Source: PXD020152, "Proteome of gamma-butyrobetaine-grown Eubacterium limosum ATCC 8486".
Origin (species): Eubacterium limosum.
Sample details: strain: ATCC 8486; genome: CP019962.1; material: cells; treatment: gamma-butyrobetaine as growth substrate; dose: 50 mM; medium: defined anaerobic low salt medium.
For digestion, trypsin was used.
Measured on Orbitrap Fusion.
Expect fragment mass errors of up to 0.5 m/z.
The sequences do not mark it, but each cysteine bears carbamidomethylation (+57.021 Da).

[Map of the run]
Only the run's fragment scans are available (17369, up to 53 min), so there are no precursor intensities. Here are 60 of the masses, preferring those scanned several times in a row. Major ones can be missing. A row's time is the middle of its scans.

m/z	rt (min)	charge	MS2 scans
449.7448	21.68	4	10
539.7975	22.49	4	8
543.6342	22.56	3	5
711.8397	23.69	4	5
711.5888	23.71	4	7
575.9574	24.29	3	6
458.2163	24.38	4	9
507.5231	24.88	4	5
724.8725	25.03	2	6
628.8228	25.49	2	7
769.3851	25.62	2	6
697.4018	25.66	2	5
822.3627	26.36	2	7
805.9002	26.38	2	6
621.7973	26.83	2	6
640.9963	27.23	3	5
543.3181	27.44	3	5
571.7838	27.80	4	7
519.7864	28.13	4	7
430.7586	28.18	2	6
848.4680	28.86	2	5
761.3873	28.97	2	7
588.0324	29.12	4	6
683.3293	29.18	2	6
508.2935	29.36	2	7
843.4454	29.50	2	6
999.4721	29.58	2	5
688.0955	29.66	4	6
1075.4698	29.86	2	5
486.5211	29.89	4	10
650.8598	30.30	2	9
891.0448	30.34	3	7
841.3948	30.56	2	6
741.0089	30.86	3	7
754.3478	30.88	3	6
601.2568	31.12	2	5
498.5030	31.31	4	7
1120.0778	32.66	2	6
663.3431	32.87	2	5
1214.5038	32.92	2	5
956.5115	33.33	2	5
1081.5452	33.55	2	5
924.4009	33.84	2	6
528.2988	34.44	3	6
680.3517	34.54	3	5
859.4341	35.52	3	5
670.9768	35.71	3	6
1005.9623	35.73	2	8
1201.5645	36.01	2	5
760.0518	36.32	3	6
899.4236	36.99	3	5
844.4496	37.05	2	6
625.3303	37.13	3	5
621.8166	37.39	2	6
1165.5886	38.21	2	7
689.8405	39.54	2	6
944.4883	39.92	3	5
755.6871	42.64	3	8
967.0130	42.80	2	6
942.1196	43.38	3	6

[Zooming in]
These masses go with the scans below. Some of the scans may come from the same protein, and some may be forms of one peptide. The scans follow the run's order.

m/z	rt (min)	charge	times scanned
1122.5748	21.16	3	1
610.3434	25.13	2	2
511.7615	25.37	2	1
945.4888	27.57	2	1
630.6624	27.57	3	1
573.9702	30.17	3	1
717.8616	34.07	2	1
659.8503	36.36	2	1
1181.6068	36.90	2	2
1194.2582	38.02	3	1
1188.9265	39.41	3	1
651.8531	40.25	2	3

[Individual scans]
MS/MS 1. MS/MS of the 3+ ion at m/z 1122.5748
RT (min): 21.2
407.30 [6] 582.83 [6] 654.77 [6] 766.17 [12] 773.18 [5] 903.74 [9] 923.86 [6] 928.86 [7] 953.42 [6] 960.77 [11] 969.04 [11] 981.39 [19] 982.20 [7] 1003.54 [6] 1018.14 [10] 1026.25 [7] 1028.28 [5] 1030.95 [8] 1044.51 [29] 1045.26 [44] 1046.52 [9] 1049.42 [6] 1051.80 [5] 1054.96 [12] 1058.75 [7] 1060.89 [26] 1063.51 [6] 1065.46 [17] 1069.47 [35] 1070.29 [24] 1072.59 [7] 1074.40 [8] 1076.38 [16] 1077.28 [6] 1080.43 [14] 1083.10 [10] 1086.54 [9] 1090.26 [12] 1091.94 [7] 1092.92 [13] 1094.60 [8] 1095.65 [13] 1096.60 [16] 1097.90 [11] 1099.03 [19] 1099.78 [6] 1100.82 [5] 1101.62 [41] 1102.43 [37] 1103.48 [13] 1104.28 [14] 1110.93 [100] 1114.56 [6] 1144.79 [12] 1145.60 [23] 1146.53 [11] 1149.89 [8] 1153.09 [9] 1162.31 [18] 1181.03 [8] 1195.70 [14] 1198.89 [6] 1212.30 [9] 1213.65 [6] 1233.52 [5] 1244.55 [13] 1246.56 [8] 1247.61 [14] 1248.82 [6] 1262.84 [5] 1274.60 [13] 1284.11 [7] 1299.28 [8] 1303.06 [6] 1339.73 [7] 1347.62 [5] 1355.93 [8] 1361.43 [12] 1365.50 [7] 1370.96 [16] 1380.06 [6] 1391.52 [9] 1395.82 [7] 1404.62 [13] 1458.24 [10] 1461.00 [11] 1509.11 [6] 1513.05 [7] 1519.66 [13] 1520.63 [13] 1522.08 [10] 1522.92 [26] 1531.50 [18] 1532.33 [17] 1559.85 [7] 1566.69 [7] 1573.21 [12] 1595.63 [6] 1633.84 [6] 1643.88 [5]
Sequence: VGQITDFDKLTLEVWTDGTTTPEEALSLSAK
Chance of being right: 90%
From: DNA-directed RNA polymerase subunit alpha (rpoA, A0A0U2WQZ9)
Peak annotations:
- b16++, 923.86
- y18++, 953.42
- b17++, 981.39
- y19++, 1018.14
- y10, 1044.51
- b19++, 1060.89
- y20++, 1074.40
- b20++, 1110.93
- y11, 1145.60
- y11 isotope, 1146.53
- y12, 1246.56
- b23++, 1274.60
- y24++, 1303.06
- y13, 1347.62
- y14, 1404.62
- y15, 1519.66
- y15 isotope, 1520.63
- b28++, 1531.50
- b14, 1559.85
- y30++, 1633.84

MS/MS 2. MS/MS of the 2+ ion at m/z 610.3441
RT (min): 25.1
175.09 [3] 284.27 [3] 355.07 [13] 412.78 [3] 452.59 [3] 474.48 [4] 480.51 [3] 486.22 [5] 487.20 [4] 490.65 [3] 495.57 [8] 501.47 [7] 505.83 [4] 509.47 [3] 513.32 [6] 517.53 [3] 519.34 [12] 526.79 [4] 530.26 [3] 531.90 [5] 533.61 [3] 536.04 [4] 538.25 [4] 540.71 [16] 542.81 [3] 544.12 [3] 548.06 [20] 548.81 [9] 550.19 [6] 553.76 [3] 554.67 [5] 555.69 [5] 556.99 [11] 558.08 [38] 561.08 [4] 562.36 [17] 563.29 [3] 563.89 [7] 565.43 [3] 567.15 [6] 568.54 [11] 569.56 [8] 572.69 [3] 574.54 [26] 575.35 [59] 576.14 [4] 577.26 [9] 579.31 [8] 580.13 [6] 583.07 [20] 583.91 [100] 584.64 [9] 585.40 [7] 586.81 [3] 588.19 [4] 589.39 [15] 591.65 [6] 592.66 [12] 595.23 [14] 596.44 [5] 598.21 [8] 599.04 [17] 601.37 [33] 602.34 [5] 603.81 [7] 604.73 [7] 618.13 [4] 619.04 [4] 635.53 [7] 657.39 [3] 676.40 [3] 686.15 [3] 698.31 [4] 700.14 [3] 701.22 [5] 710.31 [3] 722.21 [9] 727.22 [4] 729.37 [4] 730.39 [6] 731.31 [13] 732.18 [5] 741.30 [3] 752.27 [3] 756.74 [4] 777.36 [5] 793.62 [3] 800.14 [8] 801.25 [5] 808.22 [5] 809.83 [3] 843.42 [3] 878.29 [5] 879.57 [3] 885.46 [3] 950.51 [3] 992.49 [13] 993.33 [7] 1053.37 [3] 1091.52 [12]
Sequence: KVNFLVENTR
Chance of being right: 90%
From: DNA-directed RNA polymerase subunit alpha (rpoA, A0A0U2WQZ9)
Peak annotations:
- y1, 175.09
- y4, 519.34
- precursor-H2O++, 601.37
- y6, 731.31
- y6 isotope, 732.18
- y8, 992.49
- y8 isotope, 993.33
- y9, 1091.52

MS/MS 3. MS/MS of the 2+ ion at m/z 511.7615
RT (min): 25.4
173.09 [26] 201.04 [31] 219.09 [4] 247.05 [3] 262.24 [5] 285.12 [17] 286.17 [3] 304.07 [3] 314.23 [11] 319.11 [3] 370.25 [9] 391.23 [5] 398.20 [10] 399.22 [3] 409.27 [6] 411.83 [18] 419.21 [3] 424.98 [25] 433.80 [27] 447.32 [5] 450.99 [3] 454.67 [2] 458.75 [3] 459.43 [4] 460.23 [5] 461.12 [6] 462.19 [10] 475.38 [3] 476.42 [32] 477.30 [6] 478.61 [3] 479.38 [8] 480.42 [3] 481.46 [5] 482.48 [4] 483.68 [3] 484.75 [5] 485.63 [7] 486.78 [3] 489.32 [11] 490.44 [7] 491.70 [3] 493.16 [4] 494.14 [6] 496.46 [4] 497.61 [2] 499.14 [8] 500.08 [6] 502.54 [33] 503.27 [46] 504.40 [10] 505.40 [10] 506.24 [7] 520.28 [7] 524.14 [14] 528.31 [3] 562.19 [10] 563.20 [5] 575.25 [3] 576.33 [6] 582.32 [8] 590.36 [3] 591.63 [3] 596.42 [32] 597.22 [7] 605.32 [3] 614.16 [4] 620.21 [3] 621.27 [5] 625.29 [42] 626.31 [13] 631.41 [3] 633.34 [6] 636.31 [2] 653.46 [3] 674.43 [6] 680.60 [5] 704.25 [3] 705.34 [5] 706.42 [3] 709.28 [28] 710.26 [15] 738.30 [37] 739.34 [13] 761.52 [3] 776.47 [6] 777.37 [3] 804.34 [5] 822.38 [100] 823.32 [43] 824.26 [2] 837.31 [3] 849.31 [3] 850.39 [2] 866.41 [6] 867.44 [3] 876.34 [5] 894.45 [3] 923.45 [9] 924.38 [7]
Sequence: VGQITDFDK
Chance of being right: 99%
From: DNA-directed RNA polymerase subunit alpha (rpoA, A0A0U2WQZ9)
Peak annotations:
- b3, 285.12
- b4, 398.20
- b4 isotope, 399.22
- y3, 409.27
- y7++, 433.80
- y8++, 462.19
- precursor-H2O++, 502.54
- y4, 524.14
- y5, 625.29
- y5 isotope, 626.31
- y6, 738.30
- y6 isotope, 739.34
- y7, 866.41
- y7 isotope, 867.44
- b8, 876.34
- y8, 923.45

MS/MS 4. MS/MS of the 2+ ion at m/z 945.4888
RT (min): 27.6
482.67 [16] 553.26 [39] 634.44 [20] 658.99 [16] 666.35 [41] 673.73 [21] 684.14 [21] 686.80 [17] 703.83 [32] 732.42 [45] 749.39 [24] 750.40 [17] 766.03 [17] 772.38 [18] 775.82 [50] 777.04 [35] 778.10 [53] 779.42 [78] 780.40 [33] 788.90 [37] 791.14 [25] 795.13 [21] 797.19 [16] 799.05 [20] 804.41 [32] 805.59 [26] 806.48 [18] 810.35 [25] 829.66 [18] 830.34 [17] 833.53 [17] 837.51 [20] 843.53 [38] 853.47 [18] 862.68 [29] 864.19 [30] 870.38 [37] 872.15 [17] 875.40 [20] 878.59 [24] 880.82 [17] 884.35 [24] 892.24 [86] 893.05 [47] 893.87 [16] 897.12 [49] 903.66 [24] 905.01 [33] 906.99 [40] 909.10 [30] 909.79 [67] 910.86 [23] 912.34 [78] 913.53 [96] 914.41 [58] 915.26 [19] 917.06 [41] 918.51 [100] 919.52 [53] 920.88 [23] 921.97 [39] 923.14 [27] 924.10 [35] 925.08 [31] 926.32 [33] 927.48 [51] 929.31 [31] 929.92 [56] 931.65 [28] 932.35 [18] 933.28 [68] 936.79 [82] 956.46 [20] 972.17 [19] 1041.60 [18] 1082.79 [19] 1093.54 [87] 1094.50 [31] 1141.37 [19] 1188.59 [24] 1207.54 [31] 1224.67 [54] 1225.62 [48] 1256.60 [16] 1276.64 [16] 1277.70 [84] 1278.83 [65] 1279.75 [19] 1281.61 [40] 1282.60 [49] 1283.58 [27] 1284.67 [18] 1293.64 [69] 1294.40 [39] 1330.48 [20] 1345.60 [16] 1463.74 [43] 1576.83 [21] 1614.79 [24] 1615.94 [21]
Sequence: LAEIGLSLSQEDEKTKE
Chance of being right: 99%
From: DNA-directed RNA polymerase subunit alpha (rpoA, A0A0U2WQZ9)
Peak annotations:
- y5, 634.44
- b7-H2O, 666.35
- y12++, 703.83
- y6, 749.39
- y14++, 788.90
- y15++, 853.47
- b16++, 872.15
- y7, 878.59
- b9, 884.35
- precursor-H2O++, 936.79
- y9, 1093.54
- y9 isotope, 1094.50
- y10-H2O, 1188.59
- b12, 1256.60
- y11-NH3, 1276.64
- y11, 1293.64
- y13, 1463.74
- y14, 1576.83
- b15, 1614.79
- b15 isotope, 1615.94

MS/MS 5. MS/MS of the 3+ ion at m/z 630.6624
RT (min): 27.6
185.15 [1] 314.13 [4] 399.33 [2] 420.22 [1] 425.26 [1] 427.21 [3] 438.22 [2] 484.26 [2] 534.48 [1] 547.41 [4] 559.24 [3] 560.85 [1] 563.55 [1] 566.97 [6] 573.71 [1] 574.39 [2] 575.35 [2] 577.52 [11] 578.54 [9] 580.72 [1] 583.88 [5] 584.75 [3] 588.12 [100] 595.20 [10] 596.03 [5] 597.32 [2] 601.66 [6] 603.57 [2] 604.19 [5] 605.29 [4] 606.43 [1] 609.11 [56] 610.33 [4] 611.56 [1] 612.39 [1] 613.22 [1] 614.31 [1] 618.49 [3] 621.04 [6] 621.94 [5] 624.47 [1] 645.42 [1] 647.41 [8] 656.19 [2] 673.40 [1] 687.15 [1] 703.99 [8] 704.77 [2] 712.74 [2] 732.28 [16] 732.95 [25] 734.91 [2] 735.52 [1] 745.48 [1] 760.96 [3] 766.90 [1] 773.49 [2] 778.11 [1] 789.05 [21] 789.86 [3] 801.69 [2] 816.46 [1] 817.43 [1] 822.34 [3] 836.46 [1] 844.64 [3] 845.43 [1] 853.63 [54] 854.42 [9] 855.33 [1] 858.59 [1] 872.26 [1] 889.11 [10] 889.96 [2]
The same neutral mass as scan 4, at another charge and at about the same time. Shared peaks include that scan's y12++, y14++ and y15++.
Sequence: LAEIGLSLSQEDEKTKE
Chance of being right: 99%
From: DNA-directed RNA polymerase subunit alpha (rpoA, A0A0U2WQZ9)
Peak annotations:
- b3, 314.13
- b4, 427.21
- y9++, 547.41
- y10-H2O++ or y10-NH3++, 595.20
- y11++, 647.41
- y12++, 703.99
- y13++ or y6-NH3, 732.28
- y14++, 789.05
- y15++, 853.63
- y16++, 889.11

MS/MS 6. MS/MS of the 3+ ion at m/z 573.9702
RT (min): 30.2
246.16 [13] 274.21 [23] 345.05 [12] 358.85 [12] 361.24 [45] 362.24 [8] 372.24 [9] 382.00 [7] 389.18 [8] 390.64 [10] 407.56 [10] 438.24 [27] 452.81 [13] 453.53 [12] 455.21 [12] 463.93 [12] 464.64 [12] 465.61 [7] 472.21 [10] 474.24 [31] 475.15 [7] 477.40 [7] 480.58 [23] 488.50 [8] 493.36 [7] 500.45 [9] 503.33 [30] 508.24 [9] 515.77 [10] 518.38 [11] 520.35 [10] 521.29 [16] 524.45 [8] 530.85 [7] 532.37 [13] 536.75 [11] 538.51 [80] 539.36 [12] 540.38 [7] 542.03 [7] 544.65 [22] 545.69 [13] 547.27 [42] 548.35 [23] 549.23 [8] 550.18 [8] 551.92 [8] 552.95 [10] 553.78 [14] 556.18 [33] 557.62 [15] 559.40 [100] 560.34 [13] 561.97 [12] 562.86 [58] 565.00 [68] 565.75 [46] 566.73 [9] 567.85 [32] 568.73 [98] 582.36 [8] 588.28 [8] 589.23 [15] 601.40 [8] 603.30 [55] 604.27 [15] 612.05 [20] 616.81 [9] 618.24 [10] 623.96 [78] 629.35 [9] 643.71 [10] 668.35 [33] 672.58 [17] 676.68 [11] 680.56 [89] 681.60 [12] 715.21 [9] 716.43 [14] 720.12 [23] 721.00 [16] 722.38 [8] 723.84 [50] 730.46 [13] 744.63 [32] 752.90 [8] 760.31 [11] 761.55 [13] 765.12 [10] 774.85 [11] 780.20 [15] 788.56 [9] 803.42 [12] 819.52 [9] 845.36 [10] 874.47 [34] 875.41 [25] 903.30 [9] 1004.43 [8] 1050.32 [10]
Sequence: IREM(ox)SIEELELSVR
Chance of being right: 99%
From: DNA-directed RNA polymerase subunit alpha (rpoA, A0A0U2WQZ9)
Peak annotations:
- y2, 274.21
- y3, 361.24
- y3 isotope, 362.24
- b7++, 438.24
- y4, 474.24
- y4 isotope, 475.15
- b9++, 559.40
- y10++, 588.28
- y5, 603.30
- y5 isotope, 604.27
- b10++, 623.96
- b11++, 680.56
- y6, 716.43
- b12++, 723.84
- y7, 845.36
- b8, 1004.43

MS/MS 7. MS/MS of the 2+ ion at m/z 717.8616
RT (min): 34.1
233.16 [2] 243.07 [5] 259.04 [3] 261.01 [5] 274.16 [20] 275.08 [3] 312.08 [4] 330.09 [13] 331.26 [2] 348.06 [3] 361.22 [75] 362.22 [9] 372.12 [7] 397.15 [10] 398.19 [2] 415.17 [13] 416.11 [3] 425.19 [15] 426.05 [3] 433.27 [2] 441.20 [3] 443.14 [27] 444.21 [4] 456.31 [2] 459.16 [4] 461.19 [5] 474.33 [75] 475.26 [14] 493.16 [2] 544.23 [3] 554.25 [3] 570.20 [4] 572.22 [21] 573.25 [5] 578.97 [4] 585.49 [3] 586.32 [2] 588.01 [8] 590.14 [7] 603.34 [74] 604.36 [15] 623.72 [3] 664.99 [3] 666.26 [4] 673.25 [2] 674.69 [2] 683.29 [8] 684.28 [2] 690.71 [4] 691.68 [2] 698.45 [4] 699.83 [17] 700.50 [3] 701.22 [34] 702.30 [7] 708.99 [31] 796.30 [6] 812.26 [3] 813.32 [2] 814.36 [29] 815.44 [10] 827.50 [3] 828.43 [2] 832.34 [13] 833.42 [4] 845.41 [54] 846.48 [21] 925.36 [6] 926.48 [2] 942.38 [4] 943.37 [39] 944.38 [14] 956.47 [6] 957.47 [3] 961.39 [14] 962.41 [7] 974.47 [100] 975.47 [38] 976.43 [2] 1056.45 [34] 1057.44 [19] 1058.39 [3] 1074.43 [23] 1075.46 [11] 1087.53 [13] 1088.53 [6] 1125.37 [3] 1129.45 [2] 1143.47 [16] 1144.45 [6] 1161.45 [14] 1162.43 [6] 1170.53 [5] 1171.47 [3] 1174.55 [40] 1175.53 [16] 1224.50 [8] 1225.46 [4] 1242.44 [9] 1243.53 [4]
Compared with scan 6, this peptide measures about 285.18 Da lighter. The peaks in common include that scan's y2, y3, y4, y5 and y7.
Sequence: EMSIEELELSVR
Chance of being right: 99%
From: DNA-directed RNA polymerase subunit alpha (rpoA, A0A0U2WQZ9)
Peak annotations:
- b2-H2O, 243.07
- b2, 261.01
- y2, 274.16
- b3-H2O, 330.09
- b3, 348.06
- y3, 361.22
- y3 isotope, 362.22
- b4-H2O, 443.14
- b4-H2O isotope, 444.21
- y4-H2O, 456.31
- b4, 461.19
- y4, 474.33
- y4 isotope, 475.26
- y9++, 544.23
- b5-H2O, 572.22
- b5-H2O isotope, 573.25
- b5, 590.14
- y5, 603.34
- y5 isotope, 604.36
- y6-H2O, 698.45
- b6-H2O, 701.22
- b6-H2O isotope, 702.30
- precursor-H2O++, 708.99
- b7-H2O, 814.36
- b7-H2O isotope, 815.44
- y7-H2O, 827.50
- b7, 832.34
- b7 isotope, 833.42
- y7, 845.41
- y7 isotope, 846.48
- b8-H2O, 943.37
- b8-H2O isotope, 944.38
- y8-H2O, 956.47
- b8, 961.39
- b8 isotope, 962.41
- y8, 974.47
- y8 isotope, 975.47
- b9-H2O, 1056.45
- b9-H2O isotope, 1057.44
- b9, 1074.43
- b9 isotope, 1075.46
- y9, 1087.53
- y9 isotope, 1088.53
- b10-H2O, 1143.47
- b10-H2O isotope, 1144.45
- b10, 1161.45
- b10 isotope, 1162.43
- y10, 1174.55
- y10 isotope, 1175.53

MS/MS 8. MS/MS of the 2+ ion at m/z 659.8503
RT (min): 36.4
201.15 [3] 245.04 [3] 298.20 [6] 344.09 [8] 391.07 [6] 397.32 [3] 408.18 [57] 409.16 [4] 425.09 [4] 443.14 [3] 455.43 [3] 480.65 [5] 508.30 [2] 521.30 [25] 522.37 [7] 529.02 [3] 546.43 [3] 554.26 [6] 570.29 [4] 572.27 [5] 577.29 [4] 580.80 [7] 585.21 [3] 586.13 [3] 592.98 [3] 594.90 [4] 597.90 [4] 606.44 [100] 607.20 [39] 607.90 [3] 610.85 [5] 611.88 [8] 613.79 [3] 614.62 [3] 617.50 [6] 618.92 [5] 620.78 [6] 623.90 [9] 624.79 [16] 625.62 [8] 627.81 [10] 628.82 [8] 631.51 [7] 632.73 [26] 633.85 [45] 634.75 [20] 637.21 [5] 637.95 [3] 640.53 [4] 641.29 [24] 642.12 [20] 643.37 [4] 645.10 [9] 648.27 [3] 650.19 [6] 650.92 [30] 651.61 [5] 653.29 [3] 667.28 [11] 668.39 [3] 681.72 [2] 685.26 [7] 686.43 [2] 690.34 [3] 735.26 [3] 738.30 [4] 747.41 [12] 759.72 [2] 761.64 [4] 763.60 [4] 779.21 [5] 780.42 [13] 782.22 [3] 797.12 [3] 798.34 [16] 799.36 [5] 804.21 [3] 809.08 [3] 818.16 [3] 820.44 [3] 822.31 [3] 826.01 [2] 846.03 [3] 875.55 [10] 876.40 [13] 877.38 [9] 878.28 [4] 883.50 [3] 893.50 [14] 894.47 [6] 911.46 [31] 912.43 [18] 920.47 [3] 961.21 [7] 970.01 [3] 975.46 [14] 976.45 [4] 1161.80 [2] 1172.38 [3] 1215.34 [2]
Sequence: EDVVEILLNM(ox)K
Chance of being right: 99%
From: DNA-directed RNA polymerase subunit alpha (rpoA, A0A0U2WQZ9)
Peak annotations:
- b2, 245.04
- b3, 344.09
- y3, 408.18
- y3 isotope, 409.16
- b4-H2O, 425.09
- b4, 443.14
- y4, 521.30
- y4 isotope, 522.37
- b5-H2O, 554.26
- b5, 572.27
- precursor-H2O++, 650.92
- b6-H2O, 667.28
- b6-H2O isotope, 668.39
- b6, 685.26
- b6 isotope, 686.43
- y6, 747.41
- b7-H2O, 780.42
- b7, 798.34
- b7 isotope, 799.36
- y7, 876.40
- a8, 883.50
- b8-H2O, 893.50
- b8-H2O isotope, 894.47
- b8, 911.46
- b8 isotope, 912.43
- y8, 975.46
- y8 isotope, 976.45

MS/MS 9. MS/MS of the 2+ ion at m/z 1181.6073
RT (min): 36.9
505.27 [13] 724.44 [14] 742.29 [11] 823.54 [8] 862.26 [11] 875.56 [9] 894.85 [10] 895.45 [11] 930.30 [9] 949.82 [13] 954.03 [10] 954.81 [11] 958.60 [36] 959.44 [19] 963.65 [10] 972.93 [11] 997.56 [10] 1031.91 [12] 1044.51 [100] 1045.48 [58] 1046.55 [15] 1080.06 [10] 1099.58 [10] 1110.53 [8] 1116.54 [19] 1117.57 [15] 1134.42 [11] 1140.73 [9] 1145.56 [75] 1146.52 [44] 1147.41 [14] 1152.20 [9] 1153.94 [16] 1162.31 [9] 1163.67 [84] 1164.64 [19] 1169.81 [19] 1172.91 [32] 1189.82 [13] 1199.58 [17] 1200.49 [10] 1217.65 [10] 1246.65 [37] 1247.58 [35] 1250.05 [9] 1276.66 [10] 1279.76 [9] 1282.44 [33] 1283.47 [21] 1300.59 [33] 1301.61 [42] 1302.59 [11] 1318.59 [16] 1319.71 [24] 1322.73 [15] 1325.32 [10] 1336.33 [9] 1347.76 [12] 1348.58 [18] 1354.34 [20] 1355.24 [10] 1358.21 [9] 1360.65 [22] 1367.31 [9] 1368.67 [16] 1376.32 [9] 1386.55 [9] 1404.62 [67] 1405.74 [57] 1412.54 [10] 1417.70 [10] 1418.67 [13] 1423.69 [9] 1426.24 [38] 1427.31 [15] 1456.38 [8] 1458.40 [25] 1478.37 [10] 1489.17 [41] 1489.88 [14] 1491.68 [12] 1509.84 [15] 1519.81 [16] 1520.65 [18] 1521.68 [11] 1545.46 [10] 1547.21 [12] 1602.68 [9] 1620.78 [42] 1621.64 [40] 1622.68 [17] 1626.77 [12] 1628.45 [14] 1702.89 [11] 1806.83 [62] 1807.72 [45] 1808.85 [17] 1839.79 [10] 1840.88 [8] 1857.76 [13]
Relative to scan 1, the neutral mass is about 1003.50 Da lighter. Recurring here: scan 1's y10, y11, y12, y13, y14 and y15.
Sequence: LTLEVWTDGTTTPEEALSLSAK
Chance of being right: 90%
From: DNA-directed RNA polymerase subunit alpha (rpoA, A0A0U2WQZ9)
Peak annotations:
- y5, 505.27
- b6-H2O, 724.44
- b6, 742.29
- b8, 958.60
- b8 isotope, 959.44
- y10, 1044.51
- y10 isotope, 1045.48
- b10, 1116.54
- b10 isotope, 1117.57
- y11, 1145.56
- y11 isotope, 1146.52
- precursor-H2O++, 1172.91
- b11-H2O, 1199.58
- b11-H2O isotope, 1200.49
- b11, 1217.65
- y12, 1246.65
- y12 isotope, 1247.58
- b12-H2O, 1300.59
- b12, 1318.59
- y13, 1347.76
- y14, 1404.62
- y14 isotope, 1405.74
- y15, 1519.81
- y15 isotope, 1520.65
- y16, 1620.78
- y16 isotope, 1621.64
- y17, 1806.83
- y17 isotope, 1807.72
- b17-H2O, 1839.79
- b17-H2O isotope, 1840.88

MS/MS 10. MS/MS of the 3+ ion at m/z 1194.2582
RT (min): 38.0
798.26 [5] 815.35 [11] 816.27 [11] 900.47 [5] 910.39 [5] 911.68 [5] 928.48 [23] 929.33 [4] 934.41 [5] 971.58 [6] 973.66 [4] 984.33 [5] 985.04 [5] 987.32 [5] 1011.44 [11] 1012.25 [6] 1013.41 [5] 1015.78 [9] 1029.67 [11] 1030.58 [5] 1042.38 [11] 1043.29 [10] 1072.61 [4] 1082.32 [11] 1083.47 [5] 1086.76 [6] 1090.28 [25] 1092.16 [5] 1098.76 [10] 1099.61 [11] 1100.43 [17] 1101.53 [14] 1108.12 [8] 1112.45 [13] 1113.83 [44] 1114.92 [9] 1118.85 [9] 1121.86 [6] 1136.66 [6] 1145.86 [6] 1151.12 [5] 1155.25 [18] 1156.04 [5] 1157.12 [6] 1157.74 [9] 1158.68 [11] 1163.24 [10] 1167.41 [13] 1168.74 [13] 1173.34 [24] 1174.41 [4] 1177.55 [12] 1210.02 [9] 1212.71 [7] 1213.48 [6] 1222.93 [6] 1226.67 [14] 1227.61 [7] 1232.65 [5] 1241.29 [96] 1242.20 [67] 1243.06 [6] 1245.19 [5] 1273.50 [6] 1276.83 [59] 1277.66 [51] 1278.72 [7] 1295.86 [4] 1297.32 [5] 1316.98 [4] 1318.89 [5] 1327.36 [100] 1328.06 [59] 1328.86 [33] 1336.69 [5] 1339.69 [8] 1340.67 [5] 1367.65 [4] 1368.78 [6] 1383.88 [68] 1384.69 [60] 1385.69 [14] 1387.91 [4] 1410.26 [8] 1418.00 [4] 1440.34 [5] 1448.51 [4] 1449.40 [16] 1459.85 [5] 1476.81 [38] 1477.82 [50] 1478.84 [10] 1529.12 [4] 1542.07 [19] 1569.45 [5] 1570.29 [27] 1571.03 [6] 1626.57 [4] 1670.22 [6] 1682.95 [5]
Sequence: IEAEGEGEITAGDIITDADVEILNPDM(ox)HIATLAK
Chance of being right: 98%
From: DNA-directed RNA polymerase subunit alpha (rpoA, A0A0U2WQZ9)
Peak annotations:
- b8, 815.35
- b9, 928.48
- b9 isotope, 929.33
- b10-H2O, 1011.44
- b10-H2O isotope, 1012.25
- y19++, 1042.38
- y20++, 1098.76
- b11, 1100.43
- b11 isotope, 1101.53
- y32+++, 1113.83
- y21++, 1155.25
- y22++, 1212.71
- y11, 1226.67
- y11 isotope, 1227.61
- y23++, 1241.29
- y24++, 1276.83
- y25++, 1327.36
- y12, 1339.69
- y12 isotope, 1340.67
- b14-H2O, 1367.65
- y26++, 1383.88
- y28++, 1476.81

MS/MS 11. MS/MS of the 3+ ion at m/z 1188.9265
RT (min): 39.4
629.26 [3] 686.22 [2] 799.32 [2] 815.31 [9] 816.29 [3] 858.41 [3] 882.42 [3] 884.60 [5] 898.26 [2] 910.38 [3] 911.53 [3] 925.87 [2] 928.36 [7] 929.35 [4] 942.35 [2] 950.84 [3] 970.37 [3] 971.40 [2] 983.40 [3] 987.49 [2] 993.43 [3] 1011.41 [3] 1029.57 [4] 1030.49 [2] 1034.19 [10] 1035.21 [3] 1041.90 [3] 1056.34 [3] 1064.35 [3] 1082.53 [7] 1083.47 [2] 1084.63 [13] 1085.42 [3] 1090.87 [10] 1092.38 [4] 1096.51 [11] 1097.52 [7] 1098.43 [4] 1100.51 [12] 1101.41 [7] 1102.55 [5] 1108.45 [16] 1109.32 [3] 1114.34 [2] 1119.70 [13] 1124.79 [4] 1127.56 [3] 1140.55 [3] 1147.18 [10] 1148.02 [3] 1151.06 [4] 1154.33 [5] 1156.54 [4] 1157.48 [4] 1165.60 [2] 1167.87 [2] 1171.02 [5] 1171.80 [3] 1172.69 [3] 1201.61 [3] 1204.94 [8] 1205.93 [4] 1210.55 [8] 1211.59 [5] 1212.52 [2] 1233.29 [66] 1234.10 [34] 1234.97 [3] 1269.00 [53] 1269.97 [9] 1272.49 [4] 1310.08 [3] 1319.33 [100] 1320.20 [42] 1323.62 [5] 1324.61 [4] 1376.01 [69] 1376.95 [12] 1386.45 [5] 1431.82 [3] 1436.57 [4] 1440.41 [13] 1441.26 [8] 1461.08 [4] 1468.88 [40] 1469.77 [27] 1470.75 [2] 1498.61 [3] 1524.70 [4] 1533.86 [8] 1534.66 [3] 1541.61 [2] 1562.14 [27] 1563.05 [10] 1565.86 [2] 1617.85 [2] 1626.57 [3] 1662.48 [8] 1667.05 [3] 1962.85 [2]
Against scan 10, this peptide measures about 16.00 Da lighter. The peaks in common include scan 10's b8, b9 and b11. Moved by the same mass, divided by the ion's charge: that scan's y11 to 1210.55, y12 to 1323.62, y19++ to 1034.19, y20++ to 1090.87, y21++ to 1147.18.
Sequence: IEAEGEGEITAGDIITDADVEILNPDMHIATLAK
Chance of being right: 99%
From: DNA-directed RNA polymerase subunit alpha (rpoA, A0A0U2WQZ9)
Peak annotations:
- b6, 629.26
- b7, 686.22
- b8, 815.31
- b8 isotope, 816.29
- b9-H2O, 910.38
- b9, 928.36
- b9 isotope, 929.35
- b10-H2O, 1011.41
- b10, 1029.57
- b10 isotope, 1030.49
- y19++, 1034.19
- y31+++, 1084.63
- y20++, 1090.87
- y10, 1096.51
- y10 isotope, 1097.52
- b11, 1100.51
- b11 isotope, 1101.41
- y32+++, 1108.45
- y21++, 1147.18
- b12, 1157.48
- y11, 1210.55
- y11 isotope, 1211.59
- y23++, 1233.29
- y24++, 1269.00
- b13, 1272.49
- y25++, 1319.33
- y12, 1323.62
- y12 isotope, 1324.61
- y26++, 1376.01
- y27++, 1440.41
- y28++, 1468.88
- b15, 1498.61
- y30++, 1562.14
- y14, 1565.86

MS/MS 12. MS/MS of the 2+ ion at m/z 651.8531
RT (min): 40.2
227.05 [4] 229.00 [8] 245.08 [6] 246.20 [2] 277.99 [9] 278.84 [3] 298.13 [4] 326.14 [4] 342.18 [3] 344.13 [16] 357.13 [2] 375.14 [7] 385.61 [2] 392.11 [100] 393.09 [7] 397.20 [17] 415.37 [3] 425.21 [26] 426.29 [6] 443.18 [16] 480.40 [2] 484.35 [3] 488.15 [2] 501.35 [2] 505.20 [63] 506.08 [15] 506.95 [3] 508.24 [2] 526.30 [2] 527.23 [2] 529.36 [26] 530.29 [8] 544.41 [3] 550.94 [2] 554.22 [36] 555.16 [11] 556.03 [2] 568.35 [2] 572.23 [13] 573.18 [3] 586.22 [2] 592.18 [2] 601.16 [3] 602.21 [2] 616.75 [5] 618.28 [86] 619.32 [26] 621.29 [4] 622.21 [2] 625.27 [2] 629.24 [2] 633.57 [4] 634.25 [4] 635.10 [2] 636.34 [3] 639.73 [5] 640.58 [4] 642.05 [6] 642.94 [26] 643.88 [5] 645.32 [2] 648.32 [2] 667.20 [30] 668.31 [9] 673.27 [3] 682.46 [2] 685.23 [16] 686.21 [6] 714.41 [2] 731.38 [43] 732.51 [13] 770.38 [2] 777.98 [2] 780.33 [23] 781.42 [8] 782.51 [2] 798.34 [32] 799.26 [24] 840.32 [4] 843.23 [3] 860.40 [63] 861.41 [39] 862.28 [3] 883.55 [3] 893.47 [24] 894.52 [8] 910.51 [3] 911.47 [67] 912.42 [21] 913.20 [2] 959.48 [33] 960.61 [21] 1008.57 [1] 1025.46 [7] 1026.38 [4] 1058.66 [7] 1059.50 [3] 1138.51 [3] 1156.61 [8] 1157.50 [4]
Relative to scan 8, this peptide measures about 15.99 Da lighter. The peaks in common include that scan's b2, b3, b4, b5, b6, b7 and b8. Shifted by that mass: that scan's y3 to 392.11, y4 to 505.20, y6 to 731.38, y7 to 860.40, y8 to 959.48.
Sequence: EDVVEILLNMK
Chance of being right: 99%
From: DNA-directed RNA polymerase subunit alpha (rpoA, A0A0U2WQZ9)
Peak annotations:
- b2-H2O, 227.05
- b2, 245.08
- y2, 277.99
- b3-H2O, 326.14
- b3, 344.13
- y3-NH3, 375.14
- y3, 392.11
- y3 isotope, 393.09
- b4-H2O, 425.21
- b4-H2O isotope, 426.29
- b4, 443.18
- y4-NH3, 488.15
- y4, 505.20
- y4 isotope, 506.08
- b5-H2O, 554.22
- b5-H2O isotope, 555.16
- b5, 572.23
- b5 isotope, 573.18
- y5, 618.28
- y5 isotope, 619.32
- precursor-H2O++, 642.94
- b6-H2O, 667.20
- b6-H2O isotope, 668.31
- b6, 685.23
- b6 isotope, 686.21
- y6-NH3, 714.41
- y6, 731.38
- y6 isotope, 732.51
- b7-H2O, 780.33
- b7-H2O isotope, 781.42
- b7, 798.34
- y7, 860.40
- y7 isotope, 861.41
- b8-H2O, 893.47
- b8-H2O isotope, 894.52
- b8, 911.47
- b8 isotope, 912.42
- y8, 959.48
- y8 isotope, 960.61
- b9, 1025.46
- b9 isotope, 1026.38
- y9, 1058.66
- y9 isotope, 1059.50
- b10-H2O, 1138.51

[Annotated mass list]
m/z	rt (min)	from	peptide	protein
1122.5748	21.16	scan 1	VGQITDFDKLTLEVWTDGTTTPEEALSLSAK	rpoA
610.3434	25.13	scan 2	KVNFLVENTR	rpoA
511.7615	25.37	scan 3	VGQITDFDK	rpoA
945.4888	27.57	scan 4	LAEIGLSLSQEDEKTKE	rpoA
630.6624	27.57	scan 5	LAEIGLSLSQEDEKTKE	rpoA
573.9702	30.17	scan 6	IREM(ox)SIEELELSVR	rpoA
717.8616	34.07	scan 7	EMSIEELELSVR	rpoA
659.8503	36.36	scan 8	EDVVEILLNM(ox)K	rpoA
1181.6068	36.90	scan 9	LTLEVWTDGTTTPEEALSLSAK	rpoA
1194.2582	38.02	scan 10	IEAEGEGEITAGDIITDADVEILNPDM(ox)HIATLAK	rpoA
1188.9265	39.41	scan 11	IEAEGEGEITAGDIITDADVEILNPDMHIATLAK	rpoA
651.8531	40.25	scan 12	EDVVEILLNMK	rpoA

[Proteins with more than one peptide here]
- Scans 1, 2, 3, 4, 5, 6, 7, 8, 9, 10, 11 and 12: 9 peptides of DNA-directed RNA polymerase subunit alpha (rpoA, A0A0U2WQZ9). These scans cover residues 73-83, 99-132, 175-215, 248-261 and 303-319 of its 319 residues.